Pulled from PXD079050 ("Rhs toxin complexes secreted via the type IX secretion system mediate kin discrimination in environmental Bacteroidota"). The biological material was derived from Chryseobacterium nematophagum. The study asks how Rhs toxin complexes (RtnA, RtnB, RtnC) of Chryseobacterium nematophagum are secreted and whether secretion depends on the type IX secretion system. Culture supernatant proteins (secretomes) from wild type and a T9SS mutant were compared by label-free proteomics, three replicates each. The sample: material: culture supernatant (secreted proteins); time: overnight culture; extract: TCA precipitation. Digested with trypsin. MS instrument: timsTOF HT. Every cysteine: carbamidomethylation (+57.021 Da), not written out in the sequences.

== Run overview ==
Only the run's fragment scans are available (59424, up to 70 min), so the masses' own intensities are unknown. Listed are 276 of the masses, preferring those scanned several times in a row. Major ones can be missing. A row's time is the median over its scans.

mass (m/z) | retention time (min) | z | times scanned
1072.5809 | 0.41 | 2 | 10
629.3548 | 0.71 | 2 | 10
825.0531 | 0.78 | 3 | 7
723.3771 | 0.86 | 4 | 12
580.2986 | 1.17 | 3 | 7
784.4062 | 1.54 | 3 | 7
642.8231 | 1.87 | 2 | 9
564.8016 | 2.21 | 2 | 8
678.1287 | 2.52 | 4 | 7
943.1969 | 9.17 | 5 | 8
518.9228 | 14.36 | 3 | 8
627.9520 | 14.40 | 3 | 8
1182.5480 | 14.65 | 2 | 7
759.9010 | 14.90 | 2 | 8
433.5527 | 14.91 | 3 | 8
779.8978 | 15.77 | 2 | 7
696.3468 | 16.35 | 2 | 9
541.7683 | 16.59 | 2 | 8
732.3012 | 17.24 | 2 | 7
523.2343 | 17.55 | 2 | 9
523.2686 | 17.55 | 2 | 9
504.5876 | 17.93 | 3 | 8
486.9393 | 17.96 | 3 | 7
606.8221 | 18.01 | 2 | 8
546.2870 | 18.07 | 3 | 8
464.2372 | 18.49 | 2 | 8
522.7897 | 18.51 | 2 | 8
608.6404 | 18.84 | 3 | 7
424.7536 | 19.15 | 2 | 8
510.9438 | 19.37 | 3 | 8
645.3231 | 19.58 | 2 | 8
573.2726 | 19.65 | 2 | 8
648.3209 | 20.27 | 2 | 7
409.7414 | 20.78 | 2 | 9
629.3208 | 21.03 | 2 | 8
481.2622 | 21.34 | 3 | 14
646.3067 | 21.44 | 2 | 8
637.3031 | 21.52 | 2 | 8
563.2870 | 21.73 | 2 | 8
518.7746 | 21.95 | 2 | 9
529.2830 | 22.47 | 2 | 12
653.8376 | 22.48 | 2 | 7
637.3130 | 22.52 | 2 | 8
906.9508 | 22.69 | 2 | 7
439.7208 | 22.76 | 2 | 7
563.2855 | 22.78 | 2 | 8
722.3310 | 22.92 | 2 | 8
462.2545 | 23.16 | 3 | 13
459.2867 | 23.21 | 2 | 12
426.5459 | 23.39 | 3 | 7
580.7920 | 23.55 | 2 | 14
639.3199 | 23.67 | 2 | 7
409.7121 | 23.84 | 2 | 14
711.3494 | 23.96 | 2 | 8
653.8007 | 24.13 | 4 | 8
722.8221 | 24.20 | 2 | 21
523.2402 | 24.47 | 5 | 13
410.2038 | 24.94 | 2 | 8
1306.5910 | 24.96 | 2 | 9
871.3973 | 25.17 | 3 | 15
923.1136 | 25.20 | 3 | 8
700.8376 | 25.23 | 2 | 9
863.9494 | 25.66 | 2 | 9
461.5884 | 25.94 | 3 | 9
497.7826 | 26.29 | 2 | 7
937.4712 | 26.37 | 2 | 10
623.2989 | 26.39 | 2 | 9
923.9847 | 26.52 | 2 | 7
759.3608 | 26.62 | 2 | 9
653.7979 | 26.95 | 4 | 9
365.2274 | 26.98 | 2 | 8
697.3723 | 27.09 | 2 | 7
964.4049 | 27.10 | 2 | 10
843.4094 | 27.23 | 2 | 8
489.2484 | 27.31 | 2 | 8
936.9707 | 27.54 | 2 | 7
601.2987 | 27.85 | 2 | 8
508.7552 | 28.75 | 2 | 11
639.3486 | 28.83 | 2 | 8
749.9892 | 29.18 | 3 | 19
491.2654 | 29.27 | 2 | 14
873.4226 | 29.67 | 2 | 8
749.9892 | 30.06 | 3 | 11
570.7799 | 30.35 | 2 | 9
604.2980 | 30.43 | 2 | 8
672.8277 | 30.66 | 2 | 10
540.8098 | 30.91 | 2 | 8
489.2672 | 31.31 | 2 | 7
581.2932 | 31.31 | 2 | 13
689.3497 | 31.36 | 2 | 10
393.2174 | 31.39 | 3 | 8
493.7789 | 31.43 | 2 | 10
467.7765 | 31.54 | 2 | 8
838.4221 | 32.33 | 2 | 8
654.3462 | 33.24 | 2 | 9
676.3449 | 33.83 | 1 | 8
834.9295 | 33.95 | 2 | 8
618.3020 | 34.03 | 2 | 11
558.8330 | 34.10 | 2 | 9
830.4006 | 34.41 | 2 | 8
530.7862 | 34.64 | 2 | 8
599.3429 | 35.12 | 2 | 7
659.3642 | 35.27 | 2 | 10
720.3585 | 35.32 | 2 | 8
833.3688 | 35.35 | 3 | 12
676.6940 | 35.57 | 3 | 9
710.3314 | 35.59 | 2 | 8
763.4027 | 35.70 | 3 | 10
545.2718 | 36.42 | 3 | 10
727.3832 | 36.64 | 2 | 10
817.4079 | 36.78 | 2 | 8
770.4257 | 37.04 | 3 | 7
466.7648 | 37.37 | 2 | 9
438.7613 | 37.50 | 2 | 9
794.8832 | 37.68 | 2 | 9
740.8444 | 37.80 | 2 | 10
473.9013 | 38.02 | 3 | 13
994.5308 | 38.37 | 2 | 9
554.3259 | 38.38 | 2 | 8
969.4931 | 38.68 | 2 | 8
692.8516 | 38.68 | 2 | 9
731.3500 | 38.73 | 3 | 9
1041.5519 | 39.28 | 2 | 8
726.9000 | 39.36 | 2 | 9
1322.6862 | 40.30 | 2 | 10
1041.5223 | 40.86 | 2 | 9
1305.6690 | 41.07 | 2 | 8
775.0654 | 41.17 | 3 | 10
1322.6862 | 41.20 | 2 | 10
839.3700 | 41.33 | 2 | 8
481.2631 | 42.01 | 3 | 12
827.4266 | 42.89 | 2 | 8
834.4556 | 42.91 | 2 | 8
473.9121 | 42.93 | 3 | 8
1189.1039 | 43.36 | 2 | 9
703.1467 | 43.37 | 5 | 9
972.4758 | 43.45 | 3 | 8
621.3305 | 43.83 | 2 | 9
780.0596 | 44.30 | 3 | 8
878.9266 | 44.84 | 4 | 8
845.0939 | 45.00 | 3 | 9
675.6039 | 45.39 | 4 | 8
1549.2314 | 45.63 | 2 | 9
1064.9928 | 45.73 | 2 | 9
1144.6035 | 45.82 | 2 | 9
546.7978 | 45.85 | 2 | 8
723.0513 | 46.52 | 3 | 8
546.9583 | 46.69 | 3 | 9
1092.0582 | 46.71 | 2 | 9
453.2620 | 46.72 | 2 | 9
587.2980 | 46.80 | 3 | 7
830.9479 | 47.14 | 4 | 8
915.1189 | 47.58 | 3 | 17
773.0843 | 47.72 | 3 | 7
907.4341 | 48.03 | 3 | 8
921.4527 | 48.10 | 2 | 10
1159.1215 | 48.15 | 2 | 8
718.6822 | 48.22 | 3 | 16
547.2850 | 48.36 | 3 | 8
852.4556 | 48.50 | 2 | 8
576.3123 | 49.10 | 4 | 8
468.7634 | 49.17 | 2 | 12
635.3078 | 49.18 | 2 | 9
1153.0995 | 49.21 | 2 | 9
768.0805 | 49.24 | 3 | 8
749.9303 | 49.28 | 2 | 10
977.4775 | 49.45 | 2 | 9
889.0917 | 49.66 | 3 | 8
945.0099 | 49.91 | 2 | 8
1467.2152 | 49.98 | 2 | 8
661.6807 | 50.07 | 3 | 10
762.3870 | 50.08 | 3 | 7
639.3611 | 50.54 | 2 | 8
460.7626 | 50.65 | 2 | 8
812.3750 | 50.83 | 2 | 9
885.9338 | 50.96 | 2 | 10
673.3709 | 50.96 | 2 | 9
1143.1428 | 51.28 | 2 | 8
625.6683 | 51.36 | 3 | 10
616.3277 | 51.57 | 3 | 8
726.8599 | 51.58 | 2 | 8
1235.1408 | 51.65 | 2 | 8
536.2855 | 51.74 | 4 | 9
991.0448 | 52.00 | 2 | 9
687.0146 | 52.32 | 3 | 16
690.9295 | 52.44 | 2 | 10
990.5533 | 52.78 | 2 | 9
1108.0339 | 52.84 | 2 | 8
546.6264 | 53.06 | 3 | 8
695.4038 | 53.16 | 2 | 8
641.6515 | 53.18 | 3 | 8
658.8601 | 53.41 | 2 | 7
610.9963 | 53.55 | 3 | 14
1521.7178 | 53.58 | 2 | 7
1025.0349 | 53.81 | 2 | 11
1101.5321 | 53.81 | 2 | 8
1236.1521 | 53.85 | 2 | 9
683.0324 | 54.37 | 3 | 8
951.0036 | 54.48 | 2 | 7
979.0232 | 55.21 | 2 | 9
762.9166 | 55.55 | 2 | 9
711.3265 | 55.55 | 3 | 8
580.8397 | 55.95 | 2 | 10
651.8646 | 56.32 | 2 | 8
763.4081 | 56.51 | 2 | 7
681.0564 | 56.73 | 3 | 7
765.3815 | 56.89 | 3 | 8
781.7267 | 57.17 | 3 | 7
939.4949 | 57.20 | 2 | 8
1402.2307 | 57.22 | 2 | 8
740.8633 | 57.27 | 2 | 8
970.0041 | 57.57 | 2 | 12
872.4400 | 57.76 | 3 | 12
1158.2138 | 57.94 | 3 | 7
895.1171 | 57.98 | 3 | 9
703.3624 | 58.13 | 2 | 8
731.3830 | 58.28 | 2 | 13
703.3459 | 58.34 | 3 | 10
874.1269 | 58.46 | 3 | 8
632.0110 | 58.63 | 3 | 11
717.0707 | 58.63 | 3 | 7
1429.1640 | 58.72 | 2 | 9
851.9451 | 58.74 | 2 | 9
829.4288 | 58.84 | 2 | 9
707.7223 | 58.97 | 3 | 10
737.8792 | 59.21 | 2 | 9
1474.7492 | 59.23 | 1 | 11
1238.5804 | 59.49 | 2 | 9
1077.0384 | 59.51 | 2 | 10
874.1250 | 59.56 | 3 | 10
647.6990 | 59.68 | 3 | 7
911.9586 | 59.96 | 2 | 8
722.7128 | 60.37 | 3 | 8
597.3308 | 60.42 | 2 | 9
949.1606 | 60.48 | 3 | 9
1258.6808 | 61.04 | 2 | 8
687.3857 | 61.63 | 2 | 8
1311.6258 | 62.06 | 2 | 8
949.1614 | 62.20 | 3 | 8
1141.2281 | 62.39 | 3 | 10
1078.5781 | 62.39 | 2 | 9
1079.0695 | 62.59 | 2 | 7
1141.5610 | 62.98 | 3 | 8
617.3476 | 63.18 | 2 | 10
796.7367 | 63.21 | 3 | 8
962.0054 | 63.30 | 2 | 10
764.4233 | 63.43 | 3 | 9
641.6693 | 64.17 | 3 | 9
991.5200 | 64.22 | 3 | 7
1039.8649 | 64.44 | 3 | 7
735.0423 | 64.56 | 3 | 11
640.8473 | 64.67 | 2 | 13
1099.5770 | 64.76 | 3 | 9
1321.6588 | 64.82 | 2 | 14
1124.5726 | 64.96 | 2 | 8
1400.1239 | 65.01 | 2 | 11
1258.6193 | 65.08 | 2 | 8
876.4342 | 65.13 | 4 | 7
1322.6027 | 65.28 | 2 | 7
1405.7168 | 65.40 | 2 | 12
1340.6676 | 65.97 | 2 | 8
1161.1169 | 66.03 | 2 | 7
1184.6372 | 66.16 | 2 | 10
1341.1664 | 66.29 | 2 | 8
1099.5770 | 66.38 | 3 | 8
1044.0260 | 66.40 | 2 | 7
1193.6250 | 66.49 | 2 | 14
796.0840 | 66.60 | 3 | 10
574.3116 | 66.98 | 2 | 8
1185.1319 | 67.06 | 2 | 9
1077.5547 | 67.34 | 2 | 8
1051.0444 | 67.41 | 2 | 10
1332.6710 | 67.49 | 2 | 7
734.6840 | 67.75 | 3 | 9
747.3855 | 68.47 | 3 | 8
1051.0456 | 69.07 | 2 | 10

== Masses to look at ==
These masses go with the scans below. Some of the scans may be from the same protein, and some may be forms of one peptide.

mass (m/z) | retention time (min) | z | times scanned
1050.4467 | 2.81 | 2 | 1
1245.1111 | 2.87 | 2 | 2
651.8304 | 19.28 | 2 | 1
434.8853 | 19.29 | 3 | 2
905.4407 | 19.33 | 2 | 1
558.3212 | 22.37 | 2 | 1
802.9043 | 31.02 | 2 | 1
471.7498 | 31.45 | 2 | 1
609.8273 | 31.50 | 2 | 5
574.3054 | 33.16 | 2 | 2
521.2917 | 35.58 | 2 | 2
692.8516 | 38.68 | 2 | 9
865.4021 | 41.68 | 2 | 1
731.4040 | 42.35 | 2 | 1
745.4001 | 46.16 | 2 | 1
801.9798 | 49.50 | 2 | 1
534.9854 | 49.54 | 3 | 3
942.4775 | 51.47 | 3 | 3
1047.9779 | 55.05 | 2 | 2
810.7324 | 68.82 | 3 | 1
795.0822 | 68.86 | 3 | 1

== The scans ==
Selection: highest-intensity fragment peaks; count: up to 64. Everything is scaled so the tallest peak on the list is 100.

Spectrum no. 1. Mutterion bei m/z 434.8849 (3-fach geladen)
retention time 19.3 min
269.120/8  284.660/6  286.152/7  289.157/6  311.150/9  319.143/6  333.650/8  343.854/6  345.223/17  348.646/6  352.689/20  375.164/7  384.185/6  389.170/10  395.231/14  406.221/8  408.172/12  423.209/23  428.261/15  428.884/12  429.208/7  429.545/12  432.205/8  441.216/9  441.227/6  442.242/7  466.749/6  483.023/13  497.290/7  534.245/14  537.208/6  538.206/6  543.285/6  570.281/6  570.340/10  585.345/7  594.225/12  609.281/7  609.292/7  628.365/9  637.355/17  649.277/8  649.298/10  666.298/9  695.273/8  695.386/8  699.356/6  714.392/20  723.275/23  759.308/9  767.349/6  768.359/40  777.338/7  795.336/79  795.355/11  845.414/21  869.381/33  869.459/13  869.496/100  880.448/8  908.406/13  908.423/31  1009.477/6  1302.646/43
Assignments: y3 at 395.231, y5 at 637.355, y7 at 880.448, b2 at 286.152, b3 at 423.209, b5 at 666.298, b5^2 at 333.650, b6 at 795.336, b7 at 908.423, y7-NH3^2 at 432.205, b2-NH3 at 269.120, b4-H2O at 534.245, b5-NH3 at 649.277, b6-H2O at 777.338, b6-H2O^2 at 389.170, a6 at 767.349, parent-H2O^3 at 428.884, parent-NH3^3 at 429.208, parent at 1302.646
Call: ERHENEIFTK, probability 99%
From: DUF3276 family protein (D1631_17570, A0A3M7TJG7)

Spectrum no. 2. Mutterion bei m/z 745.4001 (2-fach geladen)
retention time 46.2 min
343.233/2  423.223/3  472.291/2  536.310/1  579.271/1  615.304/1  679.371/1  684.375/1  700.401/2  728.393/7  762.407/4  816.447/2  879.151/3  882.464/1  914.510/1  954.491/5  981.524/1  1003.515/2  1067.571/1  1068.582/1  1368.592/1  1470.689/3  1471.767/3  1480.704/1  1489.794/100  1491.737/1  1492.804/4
Assignments: y3 at 423.223, y4 at 536.310, y6 at 762.407, b5 at 615.304, b6 at 728.393, b8 at 954.491, b9 at 1067.571, a6 at 700.401, parent at 1489.794, b9 iso1 at 1068.582
Call: RDELTIPEIFEK, probability 90%
From: Shikimate kinase (aroK, A0A3M7LBW0)

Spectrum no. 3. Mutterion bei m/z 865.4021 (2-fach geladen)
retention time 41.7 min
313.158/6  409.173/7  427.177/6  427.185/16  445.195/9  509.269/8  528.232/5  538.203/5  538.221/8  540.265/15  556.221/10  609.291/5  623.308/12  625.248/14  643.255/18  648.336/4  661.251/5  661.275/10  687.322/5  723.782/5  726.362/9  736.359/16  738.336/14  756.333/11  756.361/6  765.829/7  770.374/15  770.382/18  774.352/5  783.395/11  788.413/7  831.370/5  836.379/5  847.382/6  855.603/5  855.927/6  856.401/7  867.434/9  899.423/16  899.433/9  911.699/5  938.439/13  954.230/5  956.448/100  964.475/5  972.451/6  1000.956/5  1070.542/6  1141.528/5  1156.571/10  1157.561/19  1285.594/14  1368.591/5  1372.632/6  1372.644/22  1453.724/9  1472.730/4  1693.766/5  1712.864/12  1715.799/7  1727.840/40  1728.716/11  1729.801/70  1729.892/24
Assignments: y4 at 509.269, y5 at 623.308, y6 at 770.382, y7 at 899.423, y8 at 956.448, y10 at 1156.571, y11 at 1285.594, y12 at 1372.632, y13^2 at 736.359, b4 at 445.195, b6 at 661.275, b7 at 774.352, b8 at 831.370, b12 at 1368.591, y8-H2O at 938.439, y13-H2O at 1453.724, b4-H2O at 427.185, b5-H2O at 556.221, b6-H2O at 643.255, b7-H2O at 756.333, parent-H2O^2 at 856.401
Call: EEVSESLGEFNFSQK, probability 99%
From: PorT family protein (D1632_11950, A0A3M7L8J1)

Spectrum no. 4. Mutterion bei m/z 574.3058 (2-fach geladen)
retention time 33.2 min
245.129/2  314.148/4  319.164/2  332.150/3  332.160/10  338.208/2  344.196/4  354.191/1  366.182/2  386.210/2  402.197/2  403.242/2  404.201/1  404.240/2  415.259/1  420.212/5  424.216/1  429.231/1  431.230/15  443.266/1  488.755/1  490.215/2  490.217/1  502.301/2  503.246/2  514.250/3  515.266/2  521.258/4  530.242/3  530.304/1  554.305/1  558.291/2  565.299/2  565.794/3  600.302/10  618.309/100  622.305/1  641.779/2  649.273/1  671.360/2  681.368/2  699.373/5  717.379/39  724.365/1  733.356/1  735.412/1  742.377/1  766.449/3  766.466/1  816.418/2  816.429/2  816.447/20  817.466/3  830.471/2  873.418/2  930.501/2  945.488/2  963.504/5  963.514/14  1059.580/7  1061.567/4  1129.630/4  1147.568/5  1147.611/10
Assignments: y3 at 319.164, y4 at 420.212, y5 at 521.258, y6 at 618.309, y7 at 717.379, y8 at 816.447, y9 at 963.514, b3 at 332.160, b4 at 431.230, b5 at 530.304, y4-H2O at 402.197, y5-H2O at 503.246, y6-H2O at 600.302, y7-H2O at 699.373, b3-H2O at 314.148, a5 at 502.301, parent-H2O^2 at 565.299, parent-NH3^2 at 565.794, internal-PF at 245.129, internal-PFV at 344.196, internal-PFVV at 443.266
Call: SPFVVPTTDGK, probability 99%
From: Cupin domain-containing protein (D1631_09725, A0A3M7TF97)

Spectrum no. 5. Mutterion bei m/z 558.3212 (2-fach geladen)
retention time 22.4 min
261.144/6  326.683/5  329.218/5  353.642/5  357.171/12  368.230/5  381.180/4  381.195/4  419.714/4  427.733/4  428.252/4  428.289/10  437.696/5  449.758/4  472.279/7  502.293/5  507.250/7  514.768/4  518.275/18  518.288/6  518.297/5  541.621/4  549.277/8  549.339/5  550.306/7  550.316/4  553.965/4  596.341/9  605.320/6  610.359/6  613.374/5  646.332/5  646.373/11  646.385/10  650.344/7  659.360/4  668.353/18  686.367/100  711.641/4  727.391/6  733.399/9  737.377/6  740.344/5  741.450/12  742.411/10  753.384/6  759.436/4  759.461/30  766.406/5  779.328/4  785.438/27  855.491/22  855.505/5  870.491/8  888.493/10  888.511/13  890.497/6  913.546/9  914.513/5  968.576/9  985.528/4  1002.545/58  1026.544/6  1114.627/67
Assignments: y2 at 261.144, y4 at 518.288, y5 at 646.373, y6 at 759.461, y7 at 888.511, y8 at 1002.545, b3 at 357.171, b7 at 855.491, b7^2 at 428.252, b8 at 968.576, y6-H2O at 741.450, y7-H2O at 870.491, y8-NH3 at 985.528
Call: INEIKKELE, probability 99%
From: Uncharacterized protein (D1632_02450, A0A3M7LFF9)

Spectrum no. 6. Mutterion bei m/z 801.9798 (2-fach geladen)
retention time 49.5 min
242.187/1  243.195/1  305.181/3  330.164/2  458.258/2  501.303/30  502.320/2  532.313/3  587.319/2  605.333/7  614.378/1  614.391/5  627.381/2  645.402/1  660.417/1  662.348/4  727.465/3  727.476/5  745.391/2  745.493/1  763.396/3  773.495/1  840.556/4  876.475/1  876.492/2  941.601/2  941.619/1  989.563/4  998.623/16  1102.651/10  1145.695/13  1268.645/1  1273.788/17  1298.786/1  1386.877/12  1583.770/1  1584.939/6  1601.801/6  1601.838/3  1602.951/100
Assignments: y3 at 305.181, y5 at 501.303, y6 at 614.391, y7 at 727.476, y8 at 840.556, y9 at 941.601, y10 at 998.623, y11 at 1145.695, y12 at 1273.788, y13 at 1386.877, b3 at 330.164, b4 at 458.258, b5 at 605.333, b6 at 662.348, b7 at 763.396, b8 at 876.475, b9 at 989.563, b10 at 1102.651, b12 at 1298.786, b5-H2O at 587.319, b7-H2O at 745.391, parent at 1602.951, internal-LK at 242.187
Call: SELKFGTLLIPVSAK, probability 99%
From: PorT family protein (D1632_11950, A0A3M7L8J1)

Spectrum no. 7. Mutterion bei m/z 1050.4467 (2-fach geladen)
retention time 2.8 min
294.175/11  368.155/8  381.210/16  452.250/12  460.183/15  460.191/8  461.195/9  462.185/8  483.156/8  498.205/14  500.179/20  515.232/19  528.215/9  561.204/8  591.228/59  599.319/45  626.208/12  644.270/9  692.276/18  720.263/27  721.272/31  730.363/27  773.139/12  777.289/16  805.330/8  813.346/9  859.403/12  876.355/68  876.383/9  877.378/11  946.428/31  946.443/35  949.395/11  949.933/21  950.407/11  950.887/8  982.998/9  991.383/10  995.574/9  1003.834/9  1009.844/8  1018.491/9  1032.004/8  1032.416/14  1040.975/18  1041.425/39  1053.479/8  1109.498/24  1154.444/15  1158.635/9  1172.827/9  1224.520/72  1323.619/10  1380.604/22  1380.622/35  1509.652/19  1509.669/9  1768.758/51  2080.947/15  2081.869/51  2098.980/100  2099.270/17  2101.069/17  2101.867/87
Assignments: y3 at 381.210, y4 at 452.250, y5 at 599.319, y6 at 730.363, y7 at 859.403, y8 at 946.428, y9 at 1109.498, y10 at 1224.520, y11 at 1323.619, y12 at 1380.622, y13 at 1509.652, y15 at 1768.758, y16^2 at 949.395, b4 at 460.183, b5 at 591.228, b6 at 720.263, b7 at 777.289, b8 at 876.355, b9 at 991.383, b10 at 1154.444, a6 at 692.276, parent-H2O^2 at 1041.425
Call: AMEQMEGVDYSEMFASFK, probability 99%
From: Large ribosomal subunit protein uL10 (rplJ, A0A3M7TMI0)

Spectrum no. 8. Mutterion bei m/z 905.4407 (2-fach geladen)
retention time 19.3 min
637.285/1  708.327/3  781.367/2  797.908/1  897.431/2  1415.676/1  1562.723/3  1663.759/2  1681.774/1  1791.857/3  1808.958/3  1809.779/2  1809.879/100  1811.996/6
Assignments: b5 at 637.285, b11 at 1415.676, b11^2 at 708.327, b12 at 1562.723, b13 at 1663.759, parent at 1809.879
Call: SEYKERHENEIFTK, probability 90%
From: DUF3276 family protein (D1631_17570, A0A3M7TJG7)

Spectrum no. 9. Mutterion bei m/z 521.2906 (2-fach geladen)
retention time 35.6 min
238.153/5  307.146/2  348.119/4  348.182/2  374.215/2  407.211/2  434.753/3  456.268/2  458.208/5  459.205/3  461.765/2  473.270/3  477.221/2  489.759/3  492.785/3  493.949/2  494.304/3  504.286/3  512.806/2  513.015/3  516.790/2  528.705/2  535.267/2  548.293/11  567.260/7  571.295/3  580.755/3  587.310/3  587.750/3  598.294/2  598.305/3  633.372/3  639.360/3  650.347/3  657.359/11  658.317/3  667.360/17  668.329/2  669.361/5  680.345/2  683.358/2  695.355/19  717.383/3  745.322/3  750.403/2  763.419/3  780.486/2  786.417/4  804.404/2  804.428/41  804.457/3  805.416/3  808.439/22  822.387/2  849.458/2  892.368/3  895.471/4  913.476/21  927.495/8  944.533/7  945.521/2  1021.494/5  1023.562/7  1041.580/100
Assignments: -
Call: unidentified

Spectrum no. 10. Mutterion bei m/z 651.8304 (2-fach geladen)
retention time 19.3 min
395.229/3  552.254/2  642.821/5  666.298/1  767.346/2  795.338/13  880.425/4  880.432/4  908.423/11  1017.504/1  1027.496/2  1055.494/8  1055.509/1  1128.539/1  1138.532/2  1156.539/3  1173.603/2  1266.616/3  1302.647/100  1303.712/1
The same neutral mass as scan 1, at another charge and at about the same time. Recurring here: scan 1's b5, b6, b7 and y3.
Assignments: y3 at 395.229, y8 at 1017.504, y9 at 1173.603, b4 at 552.254, b5 at 666.298, b6 at 795.338, b7 at 908.423, b8 at 1055.494, b9 at 1156.539, b9-H2O at 1138.532, a6 at 767.346, a7 at 880.425, a8 at 1027.496, a9 at 1128.539, parent-H2O^2 at 642.821, parent at 1302.647
Call: ERHENEIFTK, probability 99%
From: DUF3276 family protein (D1631_17570, A0A3M7TJG7)

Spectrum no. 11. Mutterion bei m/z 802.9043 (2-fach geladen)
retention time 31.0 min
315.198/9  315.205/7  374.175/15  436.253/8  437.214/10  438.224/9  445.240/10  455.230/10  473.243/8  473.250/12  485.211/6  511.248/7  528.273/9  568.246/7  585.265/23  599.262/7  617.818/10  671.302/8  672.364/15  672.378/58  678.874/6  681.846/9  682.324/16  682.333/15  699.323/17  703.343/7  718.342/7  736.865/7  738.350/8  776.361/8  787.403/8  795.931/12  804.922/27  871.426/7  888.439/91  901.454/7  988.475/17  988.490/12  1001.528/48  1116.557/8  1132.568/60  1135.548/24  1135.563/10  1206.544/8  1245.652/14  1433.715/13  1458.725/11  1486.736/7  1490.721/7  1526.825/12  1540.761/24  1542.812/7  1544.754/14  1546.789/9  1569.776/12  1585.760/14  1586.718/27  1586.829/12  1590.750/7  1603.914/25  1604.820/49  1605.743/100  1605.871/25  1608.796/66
Assignments: y3 at 315.205, y7 at 672.364, y9 at 888.439, y10 at 1001.528, y11 at 1132.568, y12 at 1245.652, y14 at 1433.715, b5 at 473.243, y9-NH3 at 871.426, b5-H2O at 455.230, a5 at 445.240
Call: GNSTLMISETANAPAK, probability 90%
From: Large ribosomal subunit protein uL10 (rplJ, A0A3M7TMI0)

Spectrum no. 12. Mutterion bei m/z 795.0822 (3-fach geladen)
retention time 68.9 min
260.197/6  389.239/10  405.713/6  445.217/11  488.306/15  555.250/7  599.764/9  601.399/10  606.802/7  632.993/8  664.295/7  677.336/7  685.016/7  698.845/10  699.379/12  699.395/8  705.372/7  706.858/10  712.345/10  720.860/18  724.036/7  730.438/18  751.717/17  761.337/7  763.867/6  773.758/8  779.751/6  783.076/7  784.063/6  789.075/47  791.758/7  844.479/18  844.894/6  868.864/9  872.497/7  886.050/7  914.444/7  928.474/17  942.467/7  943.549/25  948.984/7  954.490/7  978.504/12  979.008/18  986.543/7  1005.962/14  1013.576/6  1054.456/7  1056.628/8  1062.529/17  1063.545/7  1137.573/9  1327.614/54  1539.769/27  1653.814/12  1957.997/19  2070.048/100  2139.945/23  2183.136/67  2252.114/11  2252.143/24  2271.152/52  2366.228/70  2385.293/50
Assignments: y2 at 260.197, y3 at 389.239, y4 at 488.306, y5 at 601.399, y6 at 730.438, y7 at 844.479, y8 at 943.549, y9 at 1056.628, y12^2 at 699.379, y17^2 at 978.504, y18 at 2070.048, y19 at 2183.136, b11^2 at 606.802, b12 at 1327.614, b13^2 at 720.860, b14 at 1539.769, b15 at 1653.814, b19^2 at 1062.529, b20 at 2252.143, b13-NH3^2 at 712.345, parent-H2O^3 at 789.075, y17^2 iso1 at 979.008
Call: LSINTDARDPEDIVNEIVEKL, probability 99%
From: Shikimate kinase (aroK, A0A3M7LBW0)

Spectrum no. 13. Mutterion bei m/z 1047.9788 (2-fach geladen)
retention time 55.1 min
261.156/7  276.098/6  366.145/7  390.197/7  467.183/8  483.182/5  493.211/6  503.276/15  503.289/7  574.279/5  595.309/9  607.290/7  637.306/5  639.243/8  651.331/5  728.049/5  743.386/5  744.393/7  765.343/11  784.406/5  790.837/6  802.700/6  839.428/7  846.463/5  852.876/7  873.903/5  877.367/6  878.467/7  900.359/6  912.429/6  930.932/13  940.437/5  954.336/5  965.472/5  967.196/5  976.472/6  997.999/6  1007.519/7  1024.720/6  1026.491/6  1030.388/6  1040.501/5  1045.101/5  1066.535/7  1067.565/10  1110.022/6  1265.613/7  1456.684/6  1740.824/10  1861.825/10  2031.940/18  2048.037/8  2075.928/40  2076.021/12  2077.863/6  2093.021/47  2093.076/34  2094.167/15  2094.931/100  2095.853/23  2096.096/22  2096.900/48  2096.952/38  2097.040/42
Assignments: y3 at 390.197, y4 at 503.276, y7 at 878.467, y9 at 1066.535, y12 at 1456.684, y15^2 at 930.932, b5 at 639.243, b7 at 900.359, parent at 2094.931
Call: SFQEM[+15.9949]FNESTDFIINEK, probability 90%
From: DUF3276 family protein (D1631_17570, A0A3M7TJG7)

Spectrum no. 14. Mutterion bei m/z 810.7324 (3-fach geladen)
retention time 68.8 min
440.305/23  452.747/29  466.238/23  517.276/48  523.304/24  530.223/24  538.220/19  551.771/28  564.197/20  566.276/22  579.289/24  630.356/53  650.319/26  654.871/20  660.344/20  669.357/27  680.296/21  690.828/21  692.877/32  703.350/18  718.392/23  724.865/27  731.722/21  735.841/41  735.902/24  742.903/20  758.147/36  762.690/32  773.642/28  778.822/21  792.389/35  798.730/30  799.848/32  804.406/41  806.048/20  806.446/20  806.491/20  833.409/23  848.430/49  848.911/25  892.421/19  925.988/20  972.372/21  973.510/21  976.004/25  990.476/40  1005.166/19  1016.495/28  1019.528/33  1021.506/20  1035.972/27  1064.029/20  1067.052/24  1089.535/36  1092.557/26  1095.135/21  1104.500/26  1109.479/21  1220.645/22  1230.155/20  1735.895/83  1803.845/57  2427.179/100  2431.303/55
Assignments: y4 at 517.276, y5 at 630.356, y7 at 848.430, y12^2 at 724.865, y15 at 1735.895, y19^2 at 1092.557, b19^2 at 1064.029, b15-NH3^2 at 848.911, b16-NH3^2 at 892.421
Call: MDFSTISSLTKEELMSIVNER, probability 90%
From: Uncharacterized protein (D1632_02450, A0A3M7LFF9)

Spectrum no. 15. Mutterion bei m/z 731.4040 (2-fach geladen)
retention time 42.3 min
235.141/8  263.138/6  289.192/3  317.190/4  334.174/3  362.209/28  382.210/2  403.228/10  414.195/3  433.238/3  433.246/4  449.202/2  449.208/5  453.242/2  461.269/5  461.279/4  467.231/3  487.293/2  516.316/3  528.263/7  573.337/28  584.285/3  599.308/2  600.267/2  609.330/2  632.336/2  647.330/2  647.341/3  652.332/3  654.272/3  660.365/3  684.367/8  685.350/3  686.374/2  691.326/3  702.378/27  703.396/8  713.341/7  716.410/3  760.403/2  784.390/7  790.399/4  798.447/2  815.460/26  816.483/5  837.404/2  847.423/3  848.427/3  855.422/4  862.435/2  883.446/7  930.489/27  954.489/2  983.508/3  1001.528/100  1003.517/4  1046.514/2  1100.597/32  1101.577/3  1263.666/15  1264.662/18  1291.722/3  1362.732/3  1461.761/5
Assignments: y3 at 289.192, y4 at 403.228, y5 at 516.316, y6 at 573.337, y7 at 702.378, y8 at 815.460, y9 at 930.489, y10 at 1001.528, y11 at 1100.597, y12 at 1263.666, y12^2 at 632.336, y13 at 1362.732, b3 at 362.209, b4 at 461.279, b6 at 647.341, y7-H2O at 684.367, y7-NH3 at 685.350, y8-NH3 at 798.447, y10-H2O at 983.508, internal-VY at 263.138, internal-YVA at 334.174, internal-VYVA at 433.246, internal-YVAD at 449.202, y12 iso1 at 1264.662
Call: VVYVADLEGLNAAK, probability 99%
From: Large ribosomal subunit protein uL10 (rplJ, A0A3M7TMI0)

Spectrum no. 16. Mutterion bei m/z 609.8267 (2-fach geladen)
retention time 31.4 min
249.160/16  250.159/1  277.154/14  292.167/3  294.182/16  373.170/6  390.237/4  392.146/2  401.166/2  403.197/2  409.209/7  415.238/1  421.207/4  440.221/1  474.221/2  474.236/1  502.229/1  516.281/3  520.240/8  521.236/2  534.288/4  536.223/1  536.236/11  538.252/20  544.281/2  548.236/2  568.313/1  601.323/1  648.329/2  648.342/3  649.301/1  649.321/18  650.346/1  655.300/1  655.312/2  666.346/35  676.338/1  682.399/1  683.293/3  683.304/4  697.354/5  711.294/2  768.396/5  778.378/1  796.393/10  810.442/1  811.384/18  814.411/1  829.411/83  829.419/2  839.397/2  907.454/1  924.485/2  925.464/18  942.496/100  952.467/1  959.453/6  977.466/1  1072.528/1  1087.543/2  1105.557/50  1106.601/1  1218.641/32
Assignments: y2 at 294.182, y3 at 409.209, y4 at 538.252, y5 at 666.346, y6 at 829.411, y7 at 942.496, y8 at 1105.557, b2 at 277.154, b3 at 390.237, b6 at 810.442, b7 at 925.464, b8 at 1072.528, y4-H2O at 520.240, y5-H2O at 648.329, y5-NH3 at 649.321, y7-H2O at 924.485, y8-H2O at 1087.543, y8-H2O^2 at 544.281, b7-H2O at 907.454, a2 at 249.160, parent at 1218.641, internal-YK at 292.167, internal-KED at 373.170, internal-EDF at 392.146, internal-YKE-H2O at 403.197, internal-YKE at 421.207, internal-YLY at 440.221, internal-YKED at 536.236, internal-YLYK at 568.313
Call: IYLYKEDFK, probability 99%
From: DUF3276 family protein (D1631_17570, A0A3M7TJG7)

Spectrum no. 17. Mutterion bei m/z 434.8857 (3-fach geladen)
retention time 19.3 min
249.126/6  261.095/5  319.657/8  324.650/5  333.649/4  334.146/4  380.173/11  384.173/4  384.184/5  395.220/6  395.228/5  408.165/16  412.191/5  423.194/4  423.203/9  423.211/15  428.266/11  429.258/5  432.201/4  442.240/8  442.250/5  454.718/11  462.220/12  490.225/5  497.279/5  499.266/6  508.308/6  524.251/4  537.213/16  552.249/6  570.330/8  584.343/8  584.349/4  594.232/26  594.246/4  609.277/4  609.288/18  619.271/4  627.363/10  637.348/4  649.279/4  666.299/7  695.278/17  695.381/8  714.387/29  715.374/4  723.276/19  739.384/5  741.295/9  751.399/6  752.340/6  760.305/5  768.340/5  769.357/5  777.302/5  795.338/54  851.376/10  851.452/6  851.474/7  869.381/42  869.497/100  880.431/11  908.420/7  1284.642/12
Same precursor as scan 1 and at about the same time. Shared peaks include that scan's b3, b5, b5^2, b6, b7, y3, y5 and y7.
Assignments: y3 at 395.228, y4 at 508.308, y5 at 637.348, y6 at 751.399, y7 at 880.431, b3 at 423.211, b4 at 552.249, b5 at 666.299, b5^2 at 333.649, b6 at 795.338, b7 at 908.420, b7^2 at 454.718, b5-NH3 at 649.279, b5-H2O^2 at 324.650, a3 at 395.220
Call: ERHENEIFTK, probability 99%
From: DUF3276 family protein (D1631_17570, A0A3M7TJG7)

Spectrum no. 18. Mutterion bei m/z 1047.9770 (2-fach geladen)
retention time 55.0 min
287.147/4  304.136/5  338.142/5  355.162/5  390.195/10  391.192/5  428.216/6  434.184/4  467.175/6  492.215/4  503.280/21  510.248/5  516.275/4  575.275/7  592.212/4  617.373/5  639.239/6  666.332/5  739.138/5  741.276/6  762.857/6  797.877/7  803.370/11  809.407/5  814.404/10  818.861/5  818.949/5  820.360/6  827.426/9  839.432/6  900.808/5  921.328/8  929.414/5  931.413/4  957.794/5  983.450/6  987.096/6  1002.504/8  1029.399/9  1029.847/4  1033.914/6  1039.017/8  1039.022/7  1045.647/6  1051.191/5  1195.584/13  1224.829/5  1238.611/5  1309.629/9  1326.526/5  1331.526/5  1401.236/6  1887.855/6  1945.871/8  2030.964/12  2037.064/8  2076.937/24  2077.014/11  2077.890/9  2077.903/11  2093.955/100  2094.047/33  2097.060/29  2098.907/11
Same precursor as scan 13 and at about the same time. Shared peaks include scan 13's b5, y3 and y4.
Assignments: y3 at 390.195, y4 at 503.280, y10 at 1195.584, y11 at 1309.629, b4 at 492.215, b5 at 639.239, b8 at 1029.399
Call: SFQEM[+15.9949]FNESTDFIINEK, probability 90%
From: DUF3276 family protein (D1631_17570, A0A3M7TJG7)

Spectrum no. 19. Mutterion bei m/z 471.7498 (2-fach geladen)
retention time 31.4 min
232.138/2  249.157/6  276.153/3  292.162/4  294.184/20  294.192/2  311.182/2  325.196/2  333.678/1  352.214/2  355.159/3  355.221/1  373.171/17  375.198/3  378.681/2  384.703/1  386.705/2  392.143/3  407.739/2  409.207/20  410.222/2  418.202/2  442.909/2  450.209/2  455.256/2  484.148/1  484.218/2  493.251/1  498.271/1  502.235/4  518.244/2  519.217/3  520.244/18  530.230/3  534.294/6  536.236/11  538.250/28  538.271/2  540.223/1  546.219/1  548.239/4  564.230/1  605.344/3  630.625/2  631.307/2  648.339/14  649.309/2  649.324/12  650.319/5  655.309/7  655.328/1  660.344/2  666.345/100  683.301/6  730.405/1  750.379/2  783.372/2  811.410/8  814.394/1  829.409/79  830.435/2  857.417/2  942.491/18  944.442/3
Relative to scan 16, this peptide measures about 276.15 Da lighter. Shared peaks include that scan's y2, y3, y4, y5 and y6. Moved by the same mass: that scan's b6 to 534.294 (b4 here), b7 to 649.324 (b5 here).
Assignments: y2 at 294.184, y3 at 409.207, y4 at 538.250, y5 at 666.345, y5^2 at 333.678, y6 at 829.409, b4 at 534.294, b5 at 649.324, y4-H2O at 520.244, y5-H2O at 648.339, y6-H2O at 811.410, b5-H2O at 631.307, a2 at 249.157, parent at 942.491, internal-KED-H2O at 355.159, internal-KED at 373.171, internal-EDF at 392.143, internal-YKED at 536.236
Call: LYKEDFK, probability 99%
From: DUF3276 family protein (D1631_17570, A0A3M7TJG7)

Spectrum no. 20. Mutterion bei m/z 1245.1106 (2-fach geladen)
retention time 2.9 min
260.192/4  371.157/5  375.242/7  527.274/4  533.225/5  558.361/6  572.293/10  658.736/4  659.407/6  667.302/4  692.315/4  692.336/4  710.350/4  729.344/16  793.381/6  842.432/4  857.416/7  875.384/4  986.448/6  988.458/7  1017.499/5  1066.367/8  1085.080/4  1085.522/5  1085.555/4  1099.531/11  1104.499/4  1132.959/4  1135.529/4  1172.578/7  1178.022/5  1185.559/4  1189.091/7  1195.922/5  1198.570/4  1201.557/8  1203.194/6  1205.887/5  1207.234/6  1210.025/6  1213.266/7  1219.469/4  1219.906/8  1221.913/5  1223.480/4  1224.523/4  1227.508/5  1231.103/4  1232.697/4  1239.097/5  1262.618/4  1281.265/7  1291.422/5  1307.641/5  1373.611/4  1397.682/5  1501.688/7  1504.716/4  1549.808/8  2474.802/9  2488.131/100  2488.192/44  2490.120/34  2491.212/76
Assignments: y2 at 260.192, y5 at 558.361, y6 at 659.407, y14 at 1549.808, b6 at 692.315, b7 at 793.381, b10-NH3 at 1185.559
Call: SAYLQETFYVGDNNLDTLANIK, probability 90%
From: Large ribosomal subunit protein uL10 (rplJ, A0A3M7TMI0)

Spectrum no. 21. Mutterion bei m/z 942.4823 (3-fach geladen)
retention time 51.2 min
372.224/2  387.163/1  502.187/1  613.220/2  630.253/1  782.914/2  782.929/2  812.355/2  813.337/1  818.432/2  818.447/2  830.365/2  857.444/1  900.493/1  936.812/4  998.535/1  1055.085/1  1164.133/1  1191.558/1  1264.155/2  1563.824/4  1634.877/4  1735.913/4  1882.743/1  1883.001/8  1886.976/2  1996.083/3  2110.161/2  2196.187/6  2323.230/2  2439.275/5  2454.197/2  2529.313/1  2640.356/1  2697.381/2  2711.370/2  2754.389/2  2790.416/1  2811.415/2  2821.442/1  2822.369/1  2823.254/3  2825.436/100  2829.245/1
Assignments: y4 at 372.224, y9 at 900.493, y16 at 1563.824, y17 at 1634.877, y18 at 1735.913, y19 at 1883.001, y20 at 1996.083, y20^2 at 998.535, y21^2 at 1055.085, y22 at 2196.187, y24 at 2439.275, y26 at 2640.356, y27 at 2697.381, y28 at 2754.389, b5 at 387.163, b6 at 502.187, b7 at 630.253, b9 at 830.365, b12 at 1191.558, b25 at 2454.197, b7-NH3 at 613.220, b9-H2O at 812.355, b9-NH3 at 813.337, parent-NH3^3 at 936.812, parent at 2825.436
Call: AGGNSDQSLIFTAPHSGTALINGMLPAGK, probability 99%
From: D-alanyl-D-alanine carboxypeptidase/D-alanyl-D-alanine-endopeptidase (dacB, A0A3M7LA87)

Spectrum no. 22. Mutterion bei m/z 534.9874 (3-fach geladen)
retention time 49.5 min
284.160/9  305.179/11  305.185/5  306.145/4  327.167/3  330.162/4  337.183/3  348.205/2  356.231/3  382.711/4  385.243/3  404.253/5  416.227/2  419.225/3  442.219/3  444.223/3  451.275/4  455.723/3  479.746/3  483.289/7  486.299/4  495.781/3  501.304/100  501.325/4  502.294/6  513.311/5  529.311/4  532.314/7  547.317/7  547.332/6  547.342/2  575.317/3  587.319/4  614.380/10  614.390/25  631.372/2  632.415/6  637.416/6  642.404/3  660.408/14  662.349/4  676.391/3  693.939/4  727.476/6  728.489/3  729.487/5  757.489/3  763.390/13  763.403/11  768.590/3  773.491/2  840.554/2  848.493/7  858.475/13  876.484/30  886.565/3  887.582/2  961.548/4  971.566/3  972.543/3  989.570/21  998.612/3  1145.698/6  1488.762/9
The same neutral mass as scan 6, in a different charge state and at about the same time. Shared peaks include scan 6's b9, y3, y5, y6, y7, y8, y10 and y11.
Assignments: y3 at 305.185, y4 at 404.253, y5 at 501.304, y6 at 614.390, y7 at 727.476, y8 at 840.554, y10 at 998.612, y11 at 1145.698, y13^2 at 693.939, b3 at 330.162, b6 at 662.349, b7 at 763.403, b8 at 876.484, b9 at 989.570, y5-H2O at 483.289, b5-H2O at 587.319, b8-H2O at 858.475, b9-H2O at 971.566, b9-NH3 at 972.543, a8 at 848.493, parent-NH3^3 at 529.311, internal-PVS at 284.160, internal-FGT at 306.145, internal-GTLL at 385.243
Call: SELKFGTLLIPVSAK, probability 99%
From: PorT family protein (D1632_11950, A0A3M7L8J1)

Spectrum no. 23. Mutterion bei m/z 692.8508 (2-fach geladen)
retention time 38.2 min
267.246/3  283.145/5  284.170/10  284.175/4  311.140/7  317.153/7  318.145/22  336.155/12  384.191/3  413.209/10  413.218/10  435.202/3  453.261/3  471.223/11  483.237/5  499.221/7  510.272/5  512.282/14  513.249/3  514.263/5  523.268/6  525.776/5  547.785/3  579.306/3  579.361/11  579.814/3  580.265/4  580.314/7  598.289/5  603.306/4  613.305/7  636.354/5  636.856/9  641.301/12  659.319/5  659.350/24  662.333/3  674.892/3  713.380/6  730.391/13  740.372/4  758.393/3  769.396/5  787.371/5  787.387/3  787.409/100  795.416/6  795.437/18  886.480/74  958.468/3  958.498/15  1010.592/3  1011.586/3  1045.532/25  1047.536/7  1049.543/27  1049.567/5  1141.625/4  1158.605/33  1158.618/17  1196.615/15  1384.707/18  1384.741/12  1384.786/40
Assignments: y2 at 284.170, y3 at 413.218, y4 at 512.282, y5 at 659.350, y6 at 730.391, y7 at 787.409, y8 at 886.480, y9 at 1049.543, y10 at 1196.615, b3 at 336.155, b4 at 499.221, b5 at 598.289, y7-H2O at 769.396, b3-H2O at 318.145, a4 at 471.223, internal-FY-CO at 283.145, internal-FY at 311.140, internal-FVEH at 513.249
Call: STFYVGAFVEHK, probability 99%
From: PorT family protein (D1632_11950, A0A3M7L8J1)
Apparently also in the isolation window: IIISYTDYIKR [z=2] - y4 at 579.361, y6 at 795.437, y7 at 958.498, y8 at 1045.532, y9 at 1158.618

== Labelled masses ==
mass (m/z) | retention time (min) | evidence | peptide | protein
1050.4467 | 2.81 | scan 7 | AMEQMEGVDYSEMFASFK | rplJ
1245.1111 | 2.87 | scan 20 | SAYLQETFYVGDNNLDTLANIK | rplJ
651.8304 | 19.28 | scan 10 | ERHENEIFTK | DUF3276 family protein (A0A3M7TJG7)
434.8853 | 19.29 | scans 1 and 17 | ERHENEIFTK | DUF3276 family protein (A0A3M7TJG7)
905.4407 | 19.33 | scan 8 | SEYKERHENEIFTK | DUF3276 family protein (A0A3M7TJG7)
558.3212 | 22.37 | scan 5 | INEIKKELE | Uncharacterized protein (A0A3M7LFF9)
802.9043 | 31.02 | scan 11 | GNSTLMISETANAPAK | rplJ
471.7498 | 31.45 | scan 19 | LYKEDFK | DUF3276 family protein (A0A3M7TJG7)
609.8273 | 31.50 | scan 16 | IYLYKEDFK | DUF3276 family protein (A0A3M7TJG7)
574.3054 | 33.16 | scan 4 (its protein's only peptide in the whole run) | SPFVVPTTDGK | Cupin domain-containing protein (A0A3M7TF97) (rests on one peptide)
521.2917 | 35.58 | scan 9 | no label | -
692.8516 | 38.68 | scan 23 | STFYVGAFVEHK | PorT family protein (A0A3M7L8J1)
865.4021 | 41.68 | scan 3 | EEVSESLGEFNFSQK | PorT family protein (A0A3M7L8J1)
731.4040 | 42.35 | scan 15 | VVYVADLEGLNAAK | rplJ
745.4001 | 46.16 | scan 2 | RDELTIPEIFEK | aroK
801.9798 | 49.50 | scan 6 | SELKFGTLLIPVSAK | PorT family protein (A0A3M7L8J1)
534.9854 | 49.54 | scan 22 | SELKFGTLLIPVSAK | PorT family protein (A0A3M7L8J1)
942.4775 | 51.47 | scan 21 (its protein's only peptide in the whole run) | AGGNSDQSLIFTAPHSGTALINGMLPAGK | dacB (rests on one peptide)
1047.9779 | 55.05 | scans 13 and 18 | SFQEM[+15.9949]FNESTDFIINEK | DUF3276 family protein (A0A3M7TJG7)
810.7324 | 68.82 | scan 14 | MDFSTISSLTKEELMSIVNER | Uncharacterized protein (A0A3M7LFF9)
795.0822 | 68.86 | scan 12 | LSINTDARDPEDIVNEIVEKL | aroK

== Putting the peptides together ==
- Scans 1, 8, 10, 13, 16, 17, 18 and 19: 5 peptides of DUF3276 family protein (D1631_17570, A0A3M7TJG7). These scans cover residues 2-15 and 60-85 of its 111 residues.
- Scans 2 and 12: 2 peptides of Shikimate kinase (aroK, A0A3M7LBW0). These scans cover residues 38-49 and 149-169 of its 169 residues.
- Scans 3, 6, 22 and 23: 3 peptides of PorT family protein (D1632_11950, A0A3M7L8J1). These scans cover residues 53-64 and 84-113 of its 219 residues.
- Scans 5 and 14: 2 peptides of Uncharacterized protein (D1632_02450, A0A3M7LFF9). These scans cover residues 48-68 and 122-130 of its 130 residues.
- Scans 7, 11, 15 and 20: 4 peptides of Large ribosomal subunit protein uL10 (rplJ, A0A3M7TMI0). These scans cover residues 22-35, 61-94 and 110-131 of its 193 residues.